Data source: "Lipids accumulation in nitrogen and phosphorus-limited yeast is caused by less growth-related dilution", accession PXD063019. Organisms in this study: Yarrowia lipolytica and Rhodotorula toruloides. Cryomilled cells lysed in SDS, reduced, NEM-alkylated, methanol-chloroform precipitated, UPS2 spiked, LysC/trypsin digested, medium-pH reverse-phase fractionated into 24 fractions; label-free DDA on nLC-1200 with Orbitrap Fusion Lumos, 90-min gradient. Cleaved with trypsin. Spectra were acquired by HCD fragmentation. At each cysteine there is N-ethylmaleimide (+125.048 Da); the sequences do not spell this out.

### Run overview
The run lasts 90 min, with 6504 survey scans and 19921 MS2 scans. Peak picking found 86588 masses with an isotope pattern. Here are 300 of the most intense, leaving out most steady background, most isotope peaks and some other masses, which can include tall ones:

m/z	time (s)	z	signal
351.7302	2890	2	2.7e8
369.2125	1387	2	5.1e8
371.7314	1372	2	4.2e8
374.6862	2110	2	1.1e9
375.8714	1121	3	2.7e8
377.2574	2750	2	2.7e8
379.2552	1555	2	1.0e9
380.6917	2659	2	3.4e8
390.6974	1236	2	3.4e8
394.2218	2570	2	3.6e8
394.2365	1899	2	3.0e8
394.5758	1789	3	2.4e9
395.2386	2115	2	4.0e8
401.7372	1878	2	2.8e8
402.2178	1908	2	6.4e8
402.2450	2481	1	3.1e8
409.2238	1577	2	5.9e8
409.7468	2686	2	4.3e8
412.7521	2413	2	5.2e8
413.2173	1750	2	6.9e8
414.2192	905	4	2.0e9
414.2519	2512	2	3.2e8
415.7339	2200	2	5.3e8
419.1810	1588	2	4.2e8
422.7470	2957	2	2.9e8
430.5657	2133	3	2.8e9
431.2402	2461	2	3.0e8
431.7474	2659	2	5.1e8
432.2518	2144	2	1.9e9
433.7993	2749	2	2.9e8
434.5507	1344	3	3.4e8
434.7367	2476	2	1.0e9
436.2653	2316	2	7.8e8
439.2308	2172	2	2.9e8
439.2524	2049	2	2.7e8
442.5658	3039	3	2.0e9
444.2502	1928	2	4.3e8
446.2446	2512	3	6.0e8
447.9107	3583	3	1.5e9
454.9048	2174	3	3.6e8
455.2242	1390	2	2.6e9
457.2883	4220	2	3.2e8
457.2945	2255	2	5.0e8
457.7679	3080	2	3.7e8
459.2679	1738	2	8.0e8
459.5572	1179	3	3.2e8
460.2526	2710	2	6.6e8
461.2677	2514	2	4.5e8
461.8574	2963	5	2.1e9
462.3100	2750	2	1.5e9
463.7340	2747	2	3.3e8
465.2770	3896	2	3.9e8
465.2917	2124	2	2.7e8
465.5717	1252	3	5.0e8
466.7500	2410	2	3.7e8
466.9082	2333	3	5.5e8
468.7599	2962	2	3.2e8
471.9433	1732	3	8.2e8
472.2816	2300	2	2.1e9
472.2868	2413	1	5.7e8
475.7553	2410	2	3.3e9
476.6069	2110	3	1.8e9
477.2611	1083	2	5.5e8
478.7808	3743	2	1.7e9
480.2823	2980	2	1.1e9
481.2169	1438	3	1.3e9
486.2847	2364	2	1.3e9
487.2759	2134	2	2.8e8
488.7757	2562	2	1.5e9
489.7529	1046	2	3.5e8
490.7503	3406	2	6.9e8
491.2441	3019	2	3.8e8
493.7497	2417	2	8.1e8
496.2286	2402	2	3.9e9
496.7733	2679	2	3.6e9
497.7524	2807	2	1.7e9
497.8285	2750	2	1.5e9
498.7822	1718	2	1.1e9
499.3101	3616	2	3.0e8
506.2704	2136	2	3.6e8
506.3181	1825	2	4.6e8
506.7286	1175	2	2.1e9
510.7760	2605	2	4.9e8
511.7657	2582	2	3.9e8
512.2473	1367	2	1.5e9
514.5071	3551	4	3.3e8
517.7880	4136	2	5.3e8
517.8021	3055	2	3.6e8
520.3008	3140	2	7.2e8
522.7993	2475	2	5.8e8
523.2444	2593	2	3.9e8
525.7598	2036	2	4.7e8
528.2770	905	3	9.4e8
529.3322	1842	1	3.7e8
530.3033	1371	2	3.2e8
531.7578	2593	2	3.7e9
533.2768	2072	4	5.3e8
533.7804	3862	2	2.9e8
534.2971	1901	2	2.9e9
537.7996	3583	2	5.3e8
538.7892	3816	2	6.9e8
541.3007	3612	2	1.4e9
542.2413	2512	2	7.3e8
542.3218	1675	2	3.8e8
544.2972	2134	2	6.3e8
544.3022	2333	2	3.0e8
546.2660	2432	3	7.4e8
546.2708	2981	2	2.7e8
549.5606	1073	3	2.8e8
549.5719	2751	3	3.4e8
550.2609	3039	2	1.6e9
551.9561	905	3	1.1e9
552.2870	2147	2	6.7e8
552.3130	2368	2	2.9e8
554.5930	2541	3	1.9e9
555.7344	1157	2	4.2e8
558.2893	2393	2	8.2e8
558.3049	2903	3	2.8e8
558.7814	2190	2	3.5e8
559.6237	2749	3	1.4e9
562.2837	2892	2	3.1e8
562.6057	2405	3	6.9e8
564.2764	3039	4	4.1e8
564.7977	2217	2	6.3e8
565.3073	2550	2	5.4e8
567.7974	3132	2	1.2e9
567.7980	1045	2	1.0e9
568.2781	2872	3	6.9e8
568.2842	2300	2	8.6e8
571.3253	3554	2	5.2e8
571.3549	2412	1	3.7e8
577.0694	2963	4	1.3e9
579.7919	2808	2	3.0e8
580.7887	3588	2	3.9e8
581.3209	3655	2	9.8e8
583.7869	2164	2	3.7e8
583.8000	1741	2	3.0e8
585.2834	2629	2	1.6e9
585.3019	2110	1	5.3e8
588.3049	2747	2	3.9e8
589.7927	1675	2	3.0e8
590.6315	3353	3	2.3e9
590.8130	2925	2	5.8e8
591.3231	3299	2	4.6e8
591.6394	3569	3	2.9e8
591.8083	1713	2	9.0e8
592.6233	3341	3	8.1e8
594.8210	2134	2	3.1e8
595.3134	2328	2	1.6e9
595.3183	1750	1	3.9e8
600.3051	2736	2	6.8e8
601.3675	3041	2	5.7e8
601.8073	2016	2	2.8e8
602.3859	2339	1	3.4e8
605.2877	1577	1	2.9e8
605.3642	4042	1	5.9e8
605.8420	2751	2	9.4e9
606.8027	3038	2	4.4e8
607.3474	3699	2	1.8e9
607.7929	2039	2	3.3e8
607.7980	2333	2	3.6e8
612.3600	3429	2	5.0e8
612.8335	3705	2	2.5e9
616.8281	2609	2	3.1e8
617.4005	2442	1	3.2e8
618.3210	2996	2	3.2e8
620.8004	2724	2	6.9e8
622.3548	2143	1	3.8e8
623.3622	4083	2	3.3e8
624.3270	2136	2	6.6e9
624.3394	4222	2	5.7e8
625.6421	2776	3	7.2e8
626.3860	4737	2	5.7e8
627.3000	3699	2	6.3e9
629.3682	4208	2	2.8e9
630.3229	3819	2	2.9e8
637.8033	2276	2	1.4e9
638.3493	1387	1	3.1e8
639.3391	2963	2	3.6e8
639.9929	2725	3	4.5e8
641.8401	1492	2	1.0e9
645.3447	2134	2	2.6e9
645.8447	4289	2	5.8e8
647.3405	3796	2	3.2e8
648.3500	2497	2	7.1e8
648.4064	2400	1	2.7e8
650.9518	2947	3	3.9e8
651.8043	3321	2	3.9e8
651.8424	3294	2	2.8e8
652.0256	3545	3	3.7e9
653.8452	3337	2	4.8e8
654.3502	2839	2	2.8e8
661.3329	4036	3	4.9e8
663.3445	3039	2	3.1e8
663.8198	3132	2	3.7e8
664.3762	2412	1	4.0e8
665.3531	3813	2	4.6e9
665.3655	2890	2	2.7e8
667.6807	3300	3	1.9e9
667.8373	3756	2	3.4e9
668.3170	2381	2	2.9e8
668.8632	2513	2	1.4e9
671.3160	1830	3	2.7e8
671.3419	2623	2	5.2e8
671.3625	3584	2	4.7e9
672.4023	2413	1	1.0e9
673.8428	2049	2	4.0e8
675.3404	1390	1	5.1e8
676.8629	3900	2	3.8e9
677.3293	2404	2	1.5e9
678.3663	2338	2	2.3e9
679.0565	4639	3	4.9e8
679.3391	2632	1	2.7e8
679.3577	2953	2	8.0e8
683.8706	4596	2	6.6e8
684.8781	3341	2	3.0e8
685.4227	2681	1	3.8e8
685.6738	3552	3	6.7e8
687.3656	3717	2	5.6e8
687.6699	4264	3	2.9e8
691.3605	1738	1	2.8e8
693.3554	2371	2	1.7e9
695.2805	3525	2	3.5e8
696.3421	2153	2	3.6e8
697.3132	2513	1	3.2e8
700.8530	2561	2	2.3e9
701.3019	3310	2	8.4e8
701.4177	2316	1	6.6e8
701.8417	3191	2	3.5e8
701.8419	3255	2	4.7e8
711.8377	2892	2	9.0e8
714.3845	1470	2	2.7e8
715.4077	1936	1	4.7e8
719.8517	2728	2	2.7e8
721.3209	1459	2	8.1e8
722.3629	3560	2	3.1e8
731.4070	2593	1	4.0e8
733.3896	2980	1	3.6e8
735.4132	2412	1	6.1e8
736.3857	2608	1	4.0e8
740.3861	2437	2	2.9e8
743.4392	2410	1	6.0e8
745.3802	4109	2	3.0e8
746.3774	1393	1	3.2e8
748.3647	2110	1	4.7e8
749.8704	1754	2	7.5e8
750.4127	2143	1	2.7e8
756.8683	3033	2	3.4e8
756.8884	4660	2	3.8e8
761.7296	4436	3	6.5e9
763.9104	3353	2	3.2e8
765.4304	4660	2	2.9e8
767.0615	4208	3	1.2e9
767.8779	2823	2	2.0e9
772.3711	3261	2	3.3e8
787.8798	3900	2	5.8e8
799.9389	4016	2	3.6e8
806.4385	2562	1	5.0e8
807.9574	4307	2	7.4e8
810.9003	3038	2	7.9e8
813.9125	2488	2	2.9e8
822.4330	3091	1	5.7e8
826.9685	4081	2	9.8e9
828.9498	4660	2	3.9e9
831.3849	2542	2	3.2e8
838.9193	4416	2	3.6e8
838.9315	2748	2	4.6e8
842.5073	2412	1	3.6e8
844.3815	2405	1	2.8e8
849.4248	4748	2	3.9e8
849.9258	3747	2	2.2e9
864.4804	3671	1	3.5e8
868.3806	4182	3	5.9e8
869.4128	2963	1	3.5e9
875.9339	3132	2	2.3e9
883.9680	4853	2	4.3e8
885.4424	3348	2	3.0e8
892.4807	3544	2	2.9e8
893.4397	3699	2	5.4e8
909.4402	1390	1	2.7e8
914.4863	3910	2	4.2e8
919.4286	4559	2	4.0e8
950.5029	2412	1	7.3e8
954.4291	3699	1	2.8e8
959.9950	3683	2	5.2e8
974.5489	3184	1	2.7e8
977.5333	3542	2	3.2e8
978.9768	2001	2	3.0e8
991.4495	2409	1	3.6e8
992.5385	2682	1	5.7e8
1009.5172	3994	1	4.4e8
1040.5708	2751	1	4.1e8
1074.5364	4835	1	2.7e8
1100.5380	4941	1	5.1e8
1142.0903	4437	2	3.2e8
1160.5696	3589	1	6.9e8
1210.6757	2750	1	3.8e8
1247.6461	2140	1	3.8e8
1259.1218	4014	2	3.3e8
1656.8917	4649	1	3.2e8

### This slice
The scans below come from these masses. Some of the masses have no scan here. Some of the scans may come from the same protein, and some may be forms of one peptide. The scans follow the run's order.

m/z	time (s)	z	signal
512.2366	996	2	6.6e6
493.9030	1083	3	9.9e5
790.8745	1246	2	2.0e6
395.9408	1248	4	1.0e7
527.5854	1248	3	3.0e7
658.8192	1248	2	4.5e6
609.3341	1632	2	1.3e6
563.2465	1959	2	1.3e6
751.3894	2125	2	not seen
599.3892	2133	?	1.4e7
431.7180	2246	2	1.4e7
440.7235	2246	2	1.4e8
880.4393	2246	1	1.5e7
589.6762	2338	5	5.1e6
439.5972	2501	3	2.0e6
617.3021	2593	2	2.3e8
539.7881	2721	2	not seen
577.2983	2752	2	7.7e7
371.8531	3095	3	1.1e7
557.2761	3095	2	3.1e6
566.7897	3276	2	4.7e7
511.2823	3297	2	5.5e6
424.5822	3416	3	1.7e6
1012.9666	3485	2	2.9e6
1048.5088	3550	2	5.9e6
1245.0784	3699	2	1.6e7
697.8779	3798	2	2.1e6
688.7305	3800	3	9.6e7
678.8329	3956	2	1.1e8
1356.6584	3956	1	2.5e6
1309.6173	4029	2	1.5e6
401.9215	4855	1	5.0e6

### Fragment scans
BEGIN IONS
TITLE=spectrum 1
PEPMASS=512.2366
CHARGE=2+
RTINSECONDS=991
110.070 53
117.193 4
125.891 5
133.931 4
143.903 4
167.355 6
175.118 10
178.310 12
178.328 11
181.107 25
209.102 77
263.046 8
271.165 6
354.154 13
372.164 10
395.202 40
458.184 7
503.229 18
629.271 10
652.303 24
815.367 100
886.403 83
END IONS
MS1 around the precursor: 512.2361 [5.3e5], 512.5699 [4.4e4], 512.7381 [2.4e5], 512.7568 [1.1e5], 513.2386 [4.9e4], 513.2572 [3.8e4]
Annotation:
175.118: y1 +R
395.202: y3 +YG
652.303: y6 +AAD
815.367: y7 +Y
886.403: y8 +A
209.102: b2 +HA
372.164: b3 +Y
629.271: b6 +AAD
354.154: b3-H2O
181.107: a2
503.229: parent-H2O^2+
110.070: immonium H
Peptide call: HAYAADYGR
Conf.: 0.80

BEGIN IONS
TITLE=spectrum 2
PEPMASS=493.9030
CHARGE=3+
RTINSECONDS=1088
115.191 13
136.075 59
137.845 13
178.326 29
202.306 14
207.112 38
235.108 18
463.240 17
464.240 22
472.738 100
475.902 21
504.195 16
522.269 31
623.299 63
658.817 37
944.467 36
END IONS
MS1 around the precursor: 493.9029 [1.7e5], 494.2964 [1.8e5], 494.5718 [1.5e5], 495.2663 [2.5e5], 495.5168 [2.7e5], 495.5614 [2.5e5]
Annotation:
944.467: y8
472.738: y8^2+
522.269: y9^2+ +V
623.299: y11^2+ +SD
658.817: y12^2+ +A
235.108: b2 +YA
463.240: y4-NH3
207.112: a2
136.075: immonium Y
Peptide call: YASDVPETHHAPR
Conf.: 0.90

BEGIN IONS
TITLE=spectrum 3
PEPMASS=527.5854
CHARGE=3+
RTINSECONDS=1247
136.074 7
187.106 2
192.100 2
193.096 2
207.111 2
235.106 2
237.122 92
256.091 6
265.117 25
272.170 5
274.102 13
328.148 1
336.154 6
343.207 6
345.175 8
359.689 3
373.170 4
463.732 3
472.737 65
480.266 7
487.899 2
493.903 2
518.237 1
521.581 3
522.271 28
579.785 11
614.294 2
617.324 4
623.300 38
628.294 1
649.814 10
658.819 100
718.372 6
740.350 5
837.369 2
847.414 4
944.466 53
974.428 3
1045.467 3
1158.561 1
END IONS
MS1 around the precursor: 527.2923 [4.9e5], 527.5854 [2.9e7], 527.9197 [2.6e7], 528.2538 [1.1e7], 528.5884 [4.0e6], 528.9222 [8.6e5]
Relative to scan 2, this peptide measures about 101.05 Da heavier. Recurring here: that scan's y8, y8^2+, y9^2+, y11^2+ and y12^2+. Moved by the same mass: scan 2's b2 to 336.154 (b3 here).
Annotation:
272.170: y2 +PR
343.207: y3 +A
480.266: y4 +H
617.324: y5 +H
718.372: y6 +T
359.689: y6^2+
847.414: y7 +E
944.466: y8 +P
472.737: y8^2+
522.271: y9^2+ +V
1158.561: y10 +D
579.785: y10^2+
623.300: y11^2+ +S
658.819: y12^2+ +A
740.350: y13^2+ +Y
493.903: y13^3+
265.117: b2 +TY
336.154: b3 +A
463.732: y8-H2O^2+
614.294: y11-H2O^2+
649.814: y12-H2O^2+
237.122: a2
521.581: parent-H2O^3+
207.111: internal YA-CO
235.106: internal YA
256.091: internal ASD-H2O
274.102: internal ASD
328.148: internal PET
373.170: internal ASDV
136.074: immonium Y
Peptide call: TYASDVPETHHAPR
Conf.: 0.99

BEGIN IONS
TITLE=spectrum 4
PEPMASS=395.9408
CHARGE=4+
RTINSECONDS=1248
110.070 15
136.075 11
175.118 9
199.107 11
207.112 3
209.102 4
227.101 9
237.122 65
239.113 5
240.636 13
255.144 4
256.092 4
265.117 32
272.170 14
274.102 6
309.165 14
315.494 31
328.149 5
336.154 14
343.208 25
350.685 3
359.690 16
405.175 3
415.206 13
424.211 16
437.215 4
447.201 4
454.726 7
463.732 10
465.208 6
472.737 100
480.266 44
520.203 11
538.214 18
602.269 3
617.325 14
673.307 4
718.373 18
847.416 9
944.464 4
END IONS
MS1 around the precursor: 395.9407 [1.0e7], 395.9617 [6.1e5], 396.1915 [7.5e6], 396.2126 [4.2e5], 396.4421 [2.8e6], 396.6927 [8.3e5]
The same neutral mass as scan 3, in a different charge state and at about the same time. The peaks in common include scan 3's y3, y4, y5, y6, y6^2+, y7, y8 and y8^2+.
Annotation:
175.118: y1 +R
272.170: y2 +P
343.208: y3 +A
480.266: y4 +H
240.636: y4^2+
617.325: y5 +H
309.165: y5^2+
718.373: y6 +T
359.690: y6^2+
847.416: y7 +E
424.211: y7^2+
944.464: y8 +P
472.737: y8^2+
315.494: y8^3+
265.117: b2 +TY
336.154: b3 +A
538.214: b5 +SD
255.144: y2-NH3
350.685: y6-H2O^2+
415.206: y7-H2O^2+
463.732: y8-H2O^2+
405.175: b4-H2O
520.203: b5-H2O
237.122: a2
199.107: internal PE-CO
209.102: internal HA
227.101: internal PE
239.113: internal TH
256.092: internal ASD-H2O
274.102: internal ASD
328.149: internal PET
465.208: internal PETH
602.269: internal PETHH
673.307: internal PETHHA
110.070: immonium H
136.075: immonium Y
Peptide call: TYASDVPETHHAPR
Conf.: 0.99

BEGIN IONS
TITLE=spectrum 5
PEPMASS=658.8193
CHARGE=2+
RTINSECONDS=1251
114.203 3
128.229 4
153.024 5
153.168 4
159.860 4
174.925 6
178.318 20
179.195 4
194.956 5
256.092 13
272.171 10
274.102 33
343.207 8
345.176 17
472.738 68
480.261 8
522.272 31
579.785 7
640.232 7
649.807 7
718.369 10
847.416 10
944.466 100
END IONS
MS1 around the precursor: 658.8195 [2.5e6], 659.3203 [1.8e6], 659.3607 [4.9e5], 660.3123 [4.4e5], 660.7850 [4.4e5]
Compared with scan 2, this peptide measures about 163.06 Da lighter. The peaks in common include scan 2's y8, y8^2+ and y9^2+.
Annotation:
272.171: y2 +PR
343.207: y3 +A
480.261: y4 +H
718.369: y6 +TH
847.416: y7 +E
944.466: y8 +P
472.738: y8^2+
522.272: y9^2+ +V
579.785: y10^2+ +D
274.102: b3 +ASD
256.092: b3-H2O
649.807: parent-H2O^2+
Peptide call: ASDVPETHHAPR
Conf.: 0.99

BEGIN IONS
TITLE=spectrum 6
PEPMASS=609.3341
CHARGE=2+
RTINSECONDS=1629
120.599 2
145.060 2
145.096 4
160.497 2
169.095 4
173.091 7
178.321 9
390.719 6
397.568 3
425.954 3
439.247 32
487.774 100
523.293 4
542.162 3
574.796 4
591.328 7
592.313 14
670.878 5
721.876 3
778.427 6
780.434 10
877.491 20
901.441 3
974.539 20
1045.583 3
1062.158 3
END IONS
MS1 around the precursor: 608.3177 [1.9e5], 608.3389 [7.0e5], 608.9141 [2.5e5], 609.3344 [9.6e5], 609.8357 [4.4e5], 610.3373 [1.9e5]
Annotation:
780.434: y8
390.719: y8^2+
877.491: y9 +P
439.247: y9^2+
974.539: y10 +P
487.774: y10^2+
1045.583: y11 +A
523.293: y11^2+
173.091: b2 +TA
145.096: a2
169.095: internal AP
Peptide call: TAAPPPATAAPPR
Conf.: 0.90

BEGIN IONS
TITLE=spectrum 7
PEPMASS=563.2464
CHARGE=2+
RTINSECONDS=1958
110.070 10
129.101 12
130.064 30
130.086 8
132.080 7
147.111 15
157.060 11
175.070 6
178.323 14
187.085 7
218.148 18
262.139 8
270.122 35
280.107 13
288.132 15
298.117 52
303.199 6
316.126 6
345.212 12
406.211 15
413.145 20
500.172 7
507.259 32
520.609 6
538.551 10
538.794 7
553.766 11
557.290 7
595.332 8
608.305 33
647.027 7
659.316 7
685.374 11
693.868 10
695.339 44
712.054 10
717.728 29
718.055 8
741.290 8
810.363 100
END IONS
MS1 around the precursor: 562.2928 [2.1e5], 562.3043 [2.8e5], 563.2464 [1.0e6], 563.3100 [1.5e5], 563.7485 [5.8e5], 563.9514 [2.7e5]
Annotation:
147.111: y1 +K
218.148: y2 +A
406.211: y4 +GM
507.259: y5 +T
608.305: y6 +T
695.339: y7 +S
810.363: y8 +D
316.126: b2 +EW
129.101: y1-H2O
130.086: y1-NH3
298.117: b2-H2O
413.145: b3-H2O
500.172: b4-H2O
288.132: a2
Peptide call: EWDSTTGMAK
Conf.: 0.99

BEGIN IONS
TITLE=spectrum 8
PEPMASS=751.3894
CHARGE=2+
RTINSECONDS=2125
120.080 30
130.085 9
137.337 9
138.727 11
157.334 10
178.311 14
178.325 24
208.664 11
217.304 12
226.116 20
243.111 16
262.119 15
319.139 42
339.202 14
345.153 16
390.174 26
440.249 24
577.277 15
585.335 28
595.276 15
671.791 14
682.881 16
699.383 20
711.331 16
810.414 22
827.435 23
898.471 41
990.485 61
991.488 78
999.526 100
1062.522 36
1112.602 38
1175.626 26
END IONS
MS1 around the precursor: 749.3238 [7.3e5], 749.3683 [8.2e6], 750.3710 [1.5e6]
Annotation:
585.335: y5
699.383: y6 +N
827.435: y7 +Q
898.471: y8 +A
999.526: y9 +T
1112.602: y10 +I
262.119: b2 +FN
319.139: b3 +G
390.174: b4 +A
130.085: y1-NH3
810.414: y7-NH3
120.080: immonium F
Peptide call: FNGAITAQNPNQVK
Conf.: 0.99

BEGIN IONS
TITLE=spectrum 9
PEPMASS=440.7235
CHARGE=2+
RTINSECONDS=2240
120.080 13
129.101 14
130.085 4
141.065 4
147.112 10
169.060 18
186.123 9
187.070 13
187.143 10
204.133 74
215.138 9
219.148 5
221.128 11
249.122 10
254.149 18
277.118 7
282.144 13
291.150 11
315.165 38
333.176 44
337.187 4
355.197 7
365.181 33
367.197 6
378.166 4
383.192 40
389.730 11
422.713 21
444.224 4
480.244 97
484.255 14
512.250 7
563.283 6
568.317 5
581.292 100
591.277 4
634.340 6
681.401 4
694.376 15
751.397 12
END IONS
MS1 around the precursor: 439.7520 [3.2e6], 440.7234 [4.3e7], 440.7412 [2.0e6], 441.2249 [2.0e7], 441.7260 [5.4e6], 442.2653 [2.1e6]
Annotation:
147.112: y1 +K
204.133: y2 +G
333.176: y3 +E
480.244: y4 +F
581.292: y5 +T
291.150: y5^2+
694.376: y6 +L
751.397: y7 +G
187.070: b2 +EG
129.101: y1-H2O
130.085: y1-NH3
186.123: y2-H2O
315.165: y3-H2O
563.283: y5-H2O
367.197: y7-H2O^2+
169.060: b2-H2O
282.144: b3-H2O
383.192: b4-H2O
187.143: internal LT-CO
215.138: internal LT
221.128: internal TF-CO
249.122: internal TF
277.118: internal FE
378.166: internal TFE
120.080: immonium F
Peptide call: EGLTFEGK
Conf.: 0.99

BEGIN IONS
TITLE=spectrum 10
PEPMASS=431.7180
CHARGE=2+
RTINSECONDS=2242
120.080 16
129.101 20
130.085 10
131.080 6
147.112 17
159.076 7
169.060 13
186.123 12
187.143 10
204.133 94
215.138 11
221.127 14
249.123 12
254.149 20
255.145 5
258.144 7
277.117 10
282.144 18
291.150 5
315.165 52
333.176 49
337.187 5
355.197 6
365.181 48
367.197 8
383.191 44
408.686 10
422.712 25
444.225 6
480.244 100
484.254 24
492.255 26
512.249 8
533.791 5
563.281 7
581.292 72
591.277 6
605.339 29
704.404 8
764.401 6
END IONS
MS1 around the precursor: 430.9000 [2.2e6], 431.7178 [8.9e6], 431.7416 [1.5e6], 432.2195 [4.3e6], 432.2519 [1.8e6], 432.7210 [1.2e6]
Against scan 9, the neutral mass is about 18.01 Da lighter. The peaks in common include scan 9's y1, y2, y3, y4, y5 and y5^2+. Moved by the same mass: that scan's b2 to 169.060.
Annotation:
147.112: y1 +K
204.133: y2 +G
333.176: y3 +E
480.244: y4 +F
581.292: y5 +T
291.150: y5^2+
169.060: b2 +(pyro)-EG
282.144: b3 +L
383.191: b4 +T
129.101: y1-H2O
130.085: y1-NH3
186.123: y2-H2O
315.165: y3-H2O
563.281: y5-H2O
367.197: y7-H2O^2+
365.181: b4-H2O
512.249: b5-H2O
254.149: a3
355.197: a4
422.712: parent-H2O^2+
187.143: internal LT-CO
215.138: internal LT
221.127: internal TF-CO
249.123: internal TF
277.117: internal FE
120.080: immonium F
Peptide call: (pyro)-EGLTFEGK
Conf.: 0.75

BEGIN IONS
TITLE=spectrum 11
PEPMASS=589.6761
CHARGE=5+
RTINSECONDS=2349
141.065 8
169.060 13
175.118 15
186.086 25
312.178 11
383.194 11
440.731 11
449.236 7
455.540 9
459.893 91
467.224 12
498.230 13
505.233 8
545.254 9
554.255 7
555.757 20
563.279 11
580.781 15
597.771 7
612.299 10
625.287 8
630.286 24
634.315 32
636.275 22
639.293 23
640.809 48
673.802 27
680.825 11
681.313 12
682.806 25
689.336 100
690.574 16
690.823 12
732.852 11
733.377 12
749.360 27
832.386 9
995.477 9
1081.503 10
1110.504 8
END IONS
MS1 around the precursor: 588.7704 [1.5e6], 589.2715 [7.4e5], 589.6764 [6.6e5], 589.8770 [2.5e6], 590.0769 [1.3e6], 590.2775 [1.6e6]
Annotation:
175.118: y1 +R
312.178: y2 +H
449.236: y3 +H
563.279: y4 +N
634.315: y5 +A
733.377: y6 +V
440.731: y7^2+ +F
995.477: y8 +D
1110.504: y9 +D
555.757: y9^2+
612.299: y10^2+ +L
640.809: y11^2+ +G
689.336: y12^2+ +P
459.893: y12^3+
732.852: y13^2+ +S
186.086: b2 +AN
680.825: y12-NH3^2+
169.060: b2-NH3
681.313: b15-H2O^2+
383.194: internal PGLD
Peptide call: ANPPASTGPSHTSSSTSPGLDDFVANHHR
Conf.: 0.99

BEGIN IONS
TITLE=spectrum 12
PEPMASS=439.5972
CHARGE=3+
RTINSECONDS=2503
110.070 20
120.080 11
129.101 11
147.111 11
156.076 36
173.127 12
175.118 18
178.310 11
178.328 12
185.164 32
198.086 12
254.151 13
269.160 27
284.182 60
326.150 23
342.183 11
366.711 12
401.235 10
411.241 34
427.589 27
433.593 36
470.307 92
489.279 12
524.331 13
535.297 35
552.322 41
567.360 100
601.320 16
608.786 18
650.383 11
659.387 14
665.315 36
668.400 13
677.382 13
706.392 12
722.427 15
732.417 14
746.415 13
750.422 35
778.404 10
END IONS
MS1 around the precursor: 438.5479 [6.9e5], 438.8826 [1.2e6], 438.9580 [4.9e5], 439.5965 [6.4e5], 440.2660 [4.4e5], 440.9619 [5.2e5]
Annotation:
175.118: y1 +R
470.307: y4 +PVV
567.360: y5 +P
284.182: y5^2+
668.400: y6 +T
342.183: b3 +QGR
552.322: b5 +PL
750.422: b7 +PT
535.297: b5-NH3
732.417: b7-H2O
366.711: b7-H2O^2+
524.331: a5
722.427: a7
433.593: parent-H2O^3+
Peptide call: QGRPLPTPPVVR
Conf.: 0.99

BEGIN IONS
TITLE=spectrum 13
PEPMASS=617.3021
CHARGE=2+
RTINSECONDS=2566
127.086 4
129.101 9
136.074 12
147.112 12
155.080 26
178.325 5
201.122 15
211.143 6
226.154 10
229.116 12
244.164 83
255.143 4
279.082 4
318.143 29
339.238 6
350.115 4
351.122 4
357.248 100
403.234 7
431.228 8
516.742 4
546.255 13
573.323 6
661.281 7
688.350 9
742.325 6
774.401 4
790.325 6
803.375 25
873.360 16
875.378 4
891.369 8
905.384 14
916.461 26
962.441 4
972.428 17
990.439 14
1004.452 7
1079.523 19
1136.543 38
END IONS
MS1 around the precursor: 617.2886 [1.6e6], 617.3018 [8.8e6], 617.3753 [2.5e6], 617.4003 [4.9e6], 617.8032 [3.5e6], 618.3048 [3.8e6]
Annotation:
147.112: y1 +K
244.164: y2 +P
573.323: y5 +ETV
688.350: y6 +D
803.375: y7 +D
916.461: y8 +L
1079.523: y9 +Y
1136.543: y10 +G
155.080: b2 +PG
318.143: b3 +Y
431.228: b4 +L
546.255: b5 +D
661.281: b6 +D
790.325: b7 +E
891.369: b8 +T
990.439: b9 +V
129.101: y1-H2O
226.154: y2-H2O
873.360: b8-H2O
972.428: b9-H2O
127.086: a2
403.234: a4
962.441: a9
201.122: internal TV
229.116: internal LD
136.074: immonium Y
Peptide call: PGYLDDETVPK
Conf.: 0.99

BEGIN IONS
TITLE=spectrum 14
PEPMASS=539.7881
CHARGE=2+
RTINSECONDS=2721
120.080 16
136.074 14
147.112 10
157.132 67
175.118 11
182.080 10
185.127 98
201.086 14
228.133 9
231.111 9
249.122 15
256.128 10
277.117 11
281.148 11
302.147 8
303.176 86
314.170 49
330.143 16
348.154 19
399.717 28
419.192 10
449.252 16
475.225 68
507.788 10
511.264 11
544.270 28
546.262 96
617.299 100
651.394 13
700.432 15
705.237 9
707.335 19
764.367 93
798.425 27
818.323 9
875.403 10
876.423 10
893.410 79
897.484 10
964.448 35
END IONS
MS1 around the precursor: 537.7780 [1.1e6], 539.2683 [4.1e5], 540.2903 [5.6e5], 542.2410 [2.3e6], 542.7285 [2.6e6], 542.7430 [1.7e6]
Annotation:
182.080: y1 +Y
281.148: y2 +V
228.133: b2 +LN
651.394: b6
798.425: b7 +M(ox)
399.717: b7^2+
897.484: b8 +V
449.252: b8^2+
507.788: parent-CH4SO^2+
136.074: immonium Y
Peptide call: LNRPGIM(ox)VY
Conf.: 0.55

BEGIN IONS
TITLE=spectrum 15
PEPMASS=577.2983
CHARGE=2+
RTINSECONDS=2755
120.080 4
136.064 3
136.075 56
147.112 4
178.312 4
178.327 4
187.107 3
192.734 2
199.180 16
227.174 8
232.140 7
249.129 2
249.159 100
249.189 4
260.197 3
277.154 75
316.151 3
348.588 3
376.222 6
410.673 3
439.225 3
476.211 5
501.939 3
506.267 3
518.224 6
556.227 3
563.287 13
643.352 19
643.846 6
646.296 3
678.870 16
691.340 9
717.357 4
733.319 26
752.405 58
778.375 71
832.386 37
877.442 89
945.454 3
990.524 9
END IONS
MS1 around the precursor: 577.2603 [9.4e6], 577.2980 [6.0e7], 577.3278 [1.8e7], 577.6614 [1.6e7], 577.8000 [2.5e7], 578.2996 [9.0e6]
Annotation: none
Peptide call: none found

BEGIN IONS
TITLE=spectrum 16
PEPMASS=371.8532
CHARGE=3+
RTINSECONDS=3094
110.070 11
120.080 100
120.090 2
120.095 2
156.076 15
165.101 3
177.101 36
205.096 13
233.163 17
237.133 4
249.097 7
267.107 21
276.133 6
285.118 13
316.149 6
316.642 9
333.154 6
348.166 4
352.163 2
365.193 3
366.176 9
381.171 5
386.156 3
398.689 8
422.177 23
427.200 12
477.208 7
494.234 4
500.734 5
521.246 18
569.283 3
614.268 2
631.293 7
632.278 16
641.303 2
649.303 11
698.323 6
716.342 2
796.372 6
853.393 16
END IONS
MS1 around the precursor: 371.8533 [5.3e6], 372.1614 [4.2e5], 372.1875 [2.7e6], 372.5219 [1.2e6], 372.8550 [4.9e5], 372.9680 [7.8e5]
Annotation:
156.076: y1 +H
285.118: y2 +E
422.177: y3 +H
521.246: y4 +V
649.303: y5 +Q
796.372: y6 +F
398.689: y6^2+
853.393: y7 +G
427.200: y7^2+
500.734: y8^2+ +F
267.107: y2-H2O
631.293: y5-H2O
632.278: y5-NH3
316.149: y5-H2O^2+
316.642: y5-NH3^2+
233.163: a2
366.176: parent-NH3^3+
177.101: internal FG-CO
205.096: internal FG
237.133: internal VH
276.133: internal FQ
333.154: internal GFQ
352.163: internal FGF
365.193: internal QVH
494.234: internal QVHE
110.070: immonium H
120.080: immonium F
Peptide call: IFGFQVHEH
Conf.: 0.99

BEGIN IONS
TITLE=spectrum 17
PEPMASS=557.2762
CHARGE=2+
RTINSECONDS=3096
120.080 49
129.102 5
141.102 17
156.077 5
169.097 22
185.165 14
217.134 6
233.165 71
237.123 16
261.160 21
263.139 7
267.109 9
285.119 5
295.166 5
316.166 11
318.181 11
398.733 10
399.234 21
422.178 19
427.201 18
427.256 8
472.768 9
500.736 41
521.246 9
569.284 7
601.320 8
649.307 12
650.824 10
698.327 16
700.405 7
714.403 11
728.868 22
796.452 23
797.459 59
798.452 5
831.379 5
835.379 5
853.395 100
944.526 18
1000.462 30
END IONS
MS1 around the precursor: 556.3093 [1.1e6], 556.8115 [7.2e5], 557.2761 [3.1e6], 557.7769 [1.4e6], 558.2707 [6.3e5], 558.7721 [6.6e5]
The same neutral mass as scan 16, at another charge and at about the same time. Shared peaks include scan 16's y1, y2, y3, y4, y5, y7, y7^2+ and y8^2+.
Annotation:
156.077: y1 +H
285.119: y2 +E
422.178: y3 +H
521.246: y4 +V
649.307: y5 +Q
853.395: y7 +GF
427.201: y7^2+
1000.462: y8 +F
500.736: y8^2+
261.160: b2 +IF
318.181: b3 +G
267.109: y2-H2O
835.379: y7-H2O
233.165: a2
120.080: immonium F
Peptide call: IFGFQVHEH
Conf.: 0.99

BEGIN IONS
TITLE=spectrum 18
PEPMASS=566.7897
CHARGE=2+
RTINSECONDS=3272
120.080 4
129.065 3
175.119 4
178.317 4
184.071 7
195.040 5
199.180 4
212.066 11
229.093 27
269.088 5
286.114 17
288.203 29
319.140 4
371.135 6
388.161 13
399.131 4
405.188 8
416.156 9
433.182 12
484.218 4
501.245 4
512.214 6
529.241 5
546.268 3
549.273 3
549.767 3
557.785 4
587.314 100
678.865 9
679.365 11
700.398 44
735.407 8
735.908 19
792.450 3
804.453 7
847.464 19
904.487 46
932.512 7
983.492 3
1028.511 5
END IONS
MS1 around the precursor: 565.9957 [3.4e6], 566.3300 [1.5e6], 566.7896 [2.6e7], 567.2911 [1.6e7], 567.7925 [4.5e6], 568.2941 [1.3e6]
Annotation:
175.119: y1 +R
288.203: y2 +I
587.314: y5 +PSD
700.398: y6 +L
847.464: y7 +F
904.487: y8 +G
229.093: b2 +NN
286.114: b3 +G
433.182: b4 +F
546.268: b5 +L
212.066: b2-NH3
269.088: b3-NH3
416.156: b4-NH3
529.241: b5-NH3
405.188: a4
557.785: parent-H2O^2+
319.140: internal NGF
120.080: immonium F
Peptide call: NNGFLPSDIR
Conf.: 0.99

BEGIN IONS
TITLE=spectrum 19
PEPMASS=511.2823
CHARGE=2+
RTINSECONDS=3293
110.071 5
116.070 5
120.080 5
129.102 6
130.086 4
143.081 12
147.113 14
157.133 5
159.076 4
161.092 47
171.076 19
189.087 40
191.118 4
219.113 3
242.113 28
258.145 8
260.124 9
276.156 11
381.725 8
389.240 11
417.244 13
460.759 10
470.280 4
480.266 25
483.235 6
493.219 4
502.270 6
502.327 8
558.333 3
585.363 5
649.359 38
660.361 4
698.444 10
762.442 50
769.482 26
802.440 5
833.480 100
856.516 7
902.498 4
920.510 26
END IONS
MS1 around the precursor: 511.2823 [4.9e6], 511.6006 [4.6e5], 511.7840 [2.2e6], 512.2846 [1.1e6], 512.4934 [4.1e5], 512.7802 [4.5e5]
Annotation:
147.113: y1 +K
276.156: y2 +E
389.240: y3 +L
502.327: y4 +I
649.359: y5 +M(ox)
762.442: y6 +L
381.725: y6^2+
833.480: y7 +A
417.244: y7^2+
920.510: y8 +S
460.759: y8^2+
189.087: b2 +TS
260.124: b3 +A
129.102: y1-H2O
130.086: y1-NH3
258.145: y2-H2O
585.363: y5-CH4SO
698.444: y6-CH4SO
769.482: y7-CH4SO
856.516: y8-CH4SO
902.498: y8-H2O
171.076: b2-H2O
242.113: b3-H2O
161.092: a2
159.076: internal SA
Peptide call: TSALM(ox)ILEK
Conf.: 0.99

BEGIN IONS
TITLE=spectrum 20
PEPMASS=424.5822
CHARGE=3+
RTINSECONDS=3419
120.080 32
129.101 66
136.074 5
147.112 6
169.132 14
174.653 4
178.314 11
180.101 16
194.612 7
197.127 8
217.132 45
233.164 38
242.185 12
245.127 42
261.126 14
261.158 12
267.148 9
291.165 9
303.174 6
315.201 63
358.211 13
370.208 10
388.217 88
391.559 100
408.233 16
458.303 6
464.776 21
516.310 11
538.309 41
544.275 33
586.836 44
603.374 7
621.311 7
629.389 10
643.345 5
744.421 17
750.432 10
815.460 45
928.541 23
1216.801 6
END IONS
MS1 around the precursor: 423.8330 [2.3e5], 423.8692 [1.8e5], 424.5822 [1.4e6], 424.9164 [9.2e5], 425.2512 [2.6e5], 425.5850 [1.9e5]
Annotation:
147.112: y1 +K
291.165: y3 +SG
388.217: y4 +P
194.612: y4^2+
516.310: y5 +K
629.389: y6 +L
315.201: y6^2+
744.421: y7 +D
815.460: y8 +A
408.233: y8^2+
928.541: y9 +I
464.776: y9^2+
538.309: y10^2+ +F
586.836: y11^2+ +P
391.559: y11^3+
197.127: b2 +VP
643.345: b6
129.101: y1-H2O
370.208: y4-H2O
169.132: a2
217.132: internal PF-CO
233.164: internal FI-CO
242.185: internal LK
245.127: internal PF
261.158: internal FI
358.211: internal PFI
544.275: internal PFIAD
120.080: immonium F
Peptide call: VPFIADLKPSGK
Conf.: 0.99

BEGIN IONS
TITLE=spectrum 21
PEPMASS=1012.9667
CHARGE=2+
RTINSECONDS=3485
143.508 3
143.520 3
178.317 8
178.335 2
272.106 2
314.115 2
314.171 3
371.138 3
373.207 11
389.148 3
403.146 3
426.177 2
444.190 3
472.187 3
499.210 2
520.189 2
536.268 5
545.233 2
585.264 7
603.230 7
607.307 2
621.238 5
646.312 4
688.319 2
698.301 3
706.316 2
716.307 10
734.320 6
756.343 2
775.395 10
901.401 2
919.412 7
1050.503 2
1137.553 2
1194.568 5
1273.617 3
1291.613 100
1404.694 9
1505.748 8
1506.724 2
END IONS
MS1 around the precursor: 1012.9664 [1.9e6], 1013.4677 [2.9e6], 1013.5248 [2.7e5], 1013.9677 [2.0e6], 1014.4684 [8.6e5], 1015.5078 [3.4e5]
Annotation:
373.207: y3 +PEK
536.268: y4 +Y
607.307: y5 +A
775.395: y7 +PA
1050.503: y10 +SST
1137.553: y11 +S
1194.568: y12 +G
1291.613: y13 +P
646.312: y13^2+
1404.694: y14 +L
1505.748: y15 +T
389.148: b4
520.189: b5 +M
621.238: b6 +T
734.320: b7 +L
1273.617: y13-H2O
314.115: b3-H2O
371.138: b4-H2O
603.230: b6-H2O
716.307: b7-H2O
Peptide call: EAMGMTLPGSSSTPAAYPEK
Conf.: 0.99

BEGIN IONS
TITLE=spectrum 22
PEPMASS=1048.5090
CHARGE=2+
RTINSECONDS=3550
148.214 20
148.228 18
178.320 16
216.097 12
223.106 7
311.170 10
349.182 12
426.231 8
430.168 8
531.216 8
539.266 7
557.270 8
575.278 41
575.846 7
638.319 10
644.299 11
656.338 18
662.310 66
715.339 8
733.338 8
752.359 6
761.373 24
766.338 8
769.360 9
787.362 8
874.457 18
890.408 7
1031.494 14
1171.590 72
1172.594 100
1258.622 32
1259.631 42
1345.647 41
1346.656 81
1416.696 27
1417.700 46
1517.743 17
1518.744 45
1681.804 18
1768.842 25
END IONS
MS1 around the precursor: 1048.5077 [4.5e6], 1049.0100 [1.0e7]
Annotation:
349.182: y3 +SSR
575.278: y5 +PE
662.310: y6 +S
761.373: y7 +V
874.457: y8 +L
1171.590: y11 +PAE
1258.622: y12 +S
1345.647: y13 +S
1416.696: y14 +A
1517.743: y15 +T
216.097: b3 +GAS
557.270: y5-H2O
644.299: y6-H2O
311.170: b4-H2O
733.338: b8-H2O
1172.594: y11 isotope
1259.631: y12 isotope
1417.700: y14 isotope
Peptide call: GASISYTASSPAELVSPESSR
Conf.: 0.99

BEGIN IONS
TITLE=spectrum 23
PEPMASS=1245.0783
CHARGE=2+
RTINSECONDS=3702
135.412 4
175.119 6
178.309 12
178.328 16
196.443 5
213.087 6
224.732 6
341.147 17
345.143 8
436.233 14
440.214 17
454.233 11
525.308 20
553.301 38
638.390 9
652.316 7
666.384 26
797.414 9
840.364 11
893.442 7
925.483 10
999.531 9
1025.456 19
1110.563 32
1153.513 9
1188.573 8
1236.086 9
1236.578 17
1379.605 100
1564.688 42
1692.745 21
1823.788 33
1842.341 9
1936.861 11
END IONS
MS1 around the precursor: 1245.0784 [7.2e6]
Annotation:
175.119: y1 +R
436.233: y3 +FN
652.316: y5 +TD
840.364: y7 +GM
1025.456: y9 +GQ
1153.513: y10 +Q
1379.605: y12 +PE
1564.688: y14 +GQ
1692.745: y15 +Q
1823.788: y16 +M
1936.861: y17 +I
454.233: b4
553.301: b5 +V
666.384: b6 +I
797.414: b7 +M
925.483: b8 +Q
1110.563: b10 +GQ
525.308: a5
638.390: a6
1236.086: parent-H2O^2+
1236.578: parent-NH3^2+
213.087: internal PD
341.147: internal PDQ
440.214: internal PDQV
Peptide call: LPDQVIMQGQPEQGQGMTDFNR
Conf.: 0.99

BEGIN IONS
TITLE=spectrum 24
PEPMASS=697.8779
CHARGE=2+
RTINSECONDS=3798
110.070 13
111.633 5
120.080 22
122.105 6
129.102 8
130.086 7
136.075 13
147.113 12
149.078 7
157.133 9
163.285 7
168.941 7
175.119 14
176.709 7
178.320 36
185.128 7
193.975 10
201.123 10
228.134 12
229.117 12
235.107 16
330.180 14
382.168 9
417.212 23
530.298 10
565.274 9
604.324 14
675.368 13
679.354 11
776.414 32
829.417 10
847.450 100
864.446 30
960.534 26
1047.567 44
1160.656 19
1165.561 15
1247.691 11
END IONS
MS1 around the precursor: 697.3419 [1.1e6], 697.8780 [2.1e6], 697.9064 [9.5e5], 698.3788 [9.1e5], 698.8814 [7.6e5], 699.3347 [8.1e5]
Annotation:
147.113: y1 +K
604.324: y6
675.368: y7 +A
776.414: y8 +T
847.450: y9 +A
960.534: y10 +I
1047.567: y11 +S
1160.656: y12 +L
1247.691: y13 +S
235.107: b2 +FS
129.102: y1-H2O
130.086: y1-NH3
330.180: b3-H2O
417.212: b4-H2O
530.298: b5-H2O
157.133: internal IA-CO
185.128: internal IA
201.123: internal SL
120.080: immonium F
Peptide call: FSLSIATASSSPVK
Conf.: 0.99

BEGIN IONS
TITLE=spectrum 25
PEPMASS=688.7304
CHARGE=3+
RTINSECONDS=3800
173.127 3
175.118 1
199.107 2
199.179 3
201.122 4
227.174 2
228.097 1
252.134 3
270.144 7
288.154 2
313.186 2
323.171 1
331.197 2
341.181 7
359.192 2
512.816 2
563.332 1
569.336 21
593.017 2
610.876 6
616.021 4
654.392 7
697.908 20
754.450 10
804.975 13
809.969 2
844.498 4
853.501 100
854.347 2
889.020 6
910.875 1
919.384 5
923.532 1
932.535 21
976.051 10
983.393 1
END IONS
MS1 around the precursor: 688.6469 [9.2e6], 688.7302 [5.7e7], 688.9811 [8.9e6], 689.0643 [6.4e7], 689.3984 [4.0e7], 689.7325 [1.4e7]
Annotation:
175.118: y1 +R
512.816: y9^2+
610.876: y11^2+ +PV
654.392: y12^2+ +S
697.908: y13^2+ +S
754.450: y14^2+ +I
804.975: y15^2+ +T
853.501: y16^2+ +P
889.020: y17^2+ +A
593.017: y17^3+
932.535: y18^2+ +S
976.051: y19^2+ +S
201.122: b2 +LS
288.154: b3 +S
359.192: b4 +A
844.498: y16-H2O^2+
923.532: y18-H2O^2+
270.144: b3-H2O
341.181: b4-H2O
173.127: a2
331.197: a4
199.107: internal PT
199.179: internal IL-CO
227.174: internal IL
Peptide call: LSSAPTISSPVPSRPILSVR
Conf.: 0.99

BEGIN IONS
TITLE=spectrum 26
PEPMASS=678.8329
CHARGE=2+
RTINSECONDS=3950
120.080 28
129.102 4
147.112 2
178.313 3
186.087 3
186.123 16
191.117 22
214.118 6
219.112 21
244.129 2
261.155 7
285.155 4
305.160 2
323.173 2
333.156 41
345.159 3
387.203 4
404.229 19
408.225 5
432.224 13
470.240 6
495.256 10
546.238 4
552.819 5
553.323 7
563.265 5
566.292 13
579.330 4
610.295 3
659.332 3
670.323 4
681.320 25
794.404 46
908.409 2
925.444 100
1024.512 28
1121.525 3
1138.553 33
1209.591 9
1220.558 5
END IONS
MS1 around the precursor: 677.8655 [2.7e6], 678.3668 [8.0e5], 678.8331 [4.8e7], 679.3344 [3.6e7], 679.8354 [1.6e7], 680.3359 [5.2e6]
Annotation:
147.112: y1 +K
261.155: y2 +N
408.225: y3 +F
495.256: y4 +S
566.292: y5 +A
681.320: y6 +D
794.404: y7 +L
925.444: y8 +M
1024.512: y9 +V
1138.553: y10 +N
1209.591: y11 +A
219.112: b2 +FA
333.156: b3 +N
432.224: b4 +V
563.265: b5 +M
129.102: y1-H2O
244.129: y2-NH3
908.409: y8-NH3
1121.525: y10-NH3
546.238: b5-NH3
191.117: a2
305.160: a3
404.229: a4
670.323: parent-NH3^2+
186.087: internal AN
186.123: internal NV-CO
214.118: internal NV
285.155: internal ANV
345.159: internal NVM
120.080: immonium F
Peptide call: FANVMLDASFNK
Conf.: 0.99

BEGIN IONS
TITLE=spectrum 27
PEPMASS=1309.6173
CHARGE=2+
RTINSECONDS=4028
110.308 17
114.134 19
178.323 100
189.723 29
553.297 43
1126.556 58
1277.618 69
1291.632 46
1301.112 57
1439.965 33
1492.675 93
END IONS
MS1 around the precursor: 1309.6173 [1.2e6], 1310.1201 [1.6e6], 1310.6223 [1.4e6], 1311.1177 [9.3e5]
Annotation:
1492.675: y13
553.297: b5
1126.556: b10
1277.618: parent-CH4SO^2+
1301.112: parent-NH3^2+
Peptide call: LPDQVIM(ox)QGQPEQGQGMTDFNRL
Conf.: 0.60

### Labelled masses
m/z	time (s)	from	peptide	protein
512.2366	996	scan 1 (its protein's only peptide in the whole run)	HAYAADYGR (uncertain)	Alpha/Beta hydrolase fold (A0A2T0A418), if the peptide is right (rests on one peptide)
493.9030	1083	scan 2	YASDVPETHHAPR	FGENESH: predicted gene_15.204 protein (A0A0K3CQS8)
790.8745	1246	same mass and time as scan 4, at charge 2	TYASDVPETHHAPR	FGENESH: predicted gene_15.204 protein (A0A0K3CQS8)
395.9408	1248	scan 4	TYASDVPETHHAPR	FGENESH: predicted gene_15.204 protein (A0A0K3CQS8)
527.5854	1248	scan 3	TYASDVPETHHAPR	FGENESH: predicted gene_15.204 protein (A0A0K3CQS8)
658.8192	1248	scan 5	ASDVPETHHAPR	FGENESH: predicted gene_15.204 protein (A0A0K3CQS8)
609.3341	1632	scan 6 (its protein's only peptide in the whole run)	TAAPPPATAAPPR	Mediator of RNA polymerase II transcription subunit 10 (A0A0K3CAS7) (rests on one peptide)
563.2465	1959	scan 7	EWDSTTGMAK	alcohol dehydrogenase (A0A0K3CGK2)
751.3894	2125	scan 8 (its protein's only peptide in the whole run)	FNGAITAQNPNQVK	BY PROTMAP: gi|472585888|gb|EMS23430.1| mRNA transport regulator (Mtr10) [Rhodosporidium toruloides NP11] gi|647395713|emb|CDR37357.1| RHTO0S02e13872g1_1 [Rhodosporidium toruloides] (A0A0K3CHJ2) (rests on one peptide)
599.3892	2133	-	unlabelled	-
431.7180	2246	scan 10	(pyro)-EGLTFEGK (uncertain)	dihydroxy-acid dehydratase (A0A061AD56), if the peptide is right
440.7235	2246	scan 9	EGLTFEGK	dihydroxy-acid dehydratase (A0A061AD56)
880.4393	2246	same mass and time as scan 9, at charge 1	EGLTFEGK	dihydroxy-acid dehydratase (A0A061AD56)
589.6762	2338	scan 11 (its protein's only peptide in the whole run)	ANPPASTGPSHTSSSTSPGLDDFVANHHR	BY PROTMAP: gi|472582215|gb|EMS19911.1| GTPase activating protein [Rhodosporidium toruloides NP11] gi|647399682|emb|CDR44592.1| RHTO0S09e06722g1_1 [Rhodosporidium toruloides] (A0A0K3CR83) (rests on one peptide)
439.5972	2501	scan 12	QGRPLPTPPVVR	alcohol dehydrogenase (A0A0K3CGK2)
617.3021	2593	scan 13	PGYLDDETVPK	Glucose-6-phosphate 1-dehydrogenase (A0A0K3CJR2)
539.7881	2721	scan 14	LNRPGIM(ox)VY (uncertain)	dihydroxy-acid dehydratase (A0A061AD56), if the peptide is right
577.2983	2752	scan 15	unlabelled	-
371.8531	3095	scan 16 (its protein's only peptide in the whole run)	IFGFQVHEH	Casein kinase II subunit beta (A0A511K9G4) (rests on one peptide)
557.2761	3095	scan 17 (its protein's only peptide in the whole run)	IFGFQVHEH	Casein kinase II subunit beta (A0A511K9G4) (rests on one peptide)
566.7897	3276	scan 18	NNGFLPSDIR	Glucose-6-phosphate 1-dehydrogenase (A0A0K3CJR2)
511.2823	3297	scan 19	TSALM(ox)ILEK	FGENESH: predicted gene_15.204 protein (A0A0K3CQS8)
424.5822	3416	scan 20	VPFIADLKPSGK	dihydroxy-acid dehydratase (A0A061AD56)
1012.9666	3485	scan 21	EAMGMTLPGSSSTPAAYPEK	dihydroxy-acid dehydratase (A0A061AD56)
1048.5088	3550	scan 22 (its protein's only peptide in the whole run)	GASISYTASSPAELVSPESSR	Uncharacterized protein (A0A2T0A272) (rests on one peptide)
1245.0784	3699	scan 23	LPDQVIMQGQPEQGQGMTDFNR	Ubiquinol-cytochrome c chaperone domain-containing protein (A0A2T0AFE4)
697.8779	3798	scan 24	FSLSIATASSSPVK	alcohol dehydrogenase (A0A0K3CGK2)
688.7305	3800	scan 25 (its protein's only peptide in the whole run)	LSSAPTISSPVPSRPILSVR	THUMP domain-containing protein (A0A2T0AD35) (rests on one peptide)
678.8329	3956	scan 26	FANVMLDASFNK	Glucose-6-phosphate 1-dehydrogenase (A0A0K3CJR2)
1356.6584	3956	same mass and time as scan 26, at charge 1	FANVMLDASFNK	Glucose-6-phosphate 1-dehydrogenase (A0A0K3CJR2)
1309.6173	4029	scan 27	LPDQVIM(ox)QGQPEQGQGMTDFNRL (uncertain)	Ubiquinol-cytochrome c chaperone domain-containing protein (A0A2T0AFE4), if the peptide is right
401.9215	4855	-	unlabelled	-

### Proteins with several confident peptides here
- Scans 2, 3, 4, 5 and 19: 4 peptides of FGENESH: predicted gene_15.204 protein (FGENESH: predicted gene_15.204, A0A0K3CQS8). These scans cover residues 138-151 and 372-380 of its 389 residues.
- Scans 7, 12 and 24: 3 peptides of alcohol dehydrogenase (FGENESH: predicted gene_7.349, A0A0K3CGK2). These scans cover residues 120-129, 2679-2692 and 2753-2764 of its 2991 residues.
- Scans 9, 20 and 21: 3 peptides of dihydroxy-acid dehydratase (RHTO0S_01e00188g, A0A061AD56). These scans cover residues 254-273, 346-357 and 444-451 of its 605 residues. Scans 10 and 14 may belong here too.
- Scans 13, 18 and 26: 3 peptides of Glucose-6-phosphate 1-dehydrogenase (FGENESH: predicted gene_11.271, A0A0K3CJR2). These scans cover residues 57-66, 222-233 and 321-331 of its 517 residues.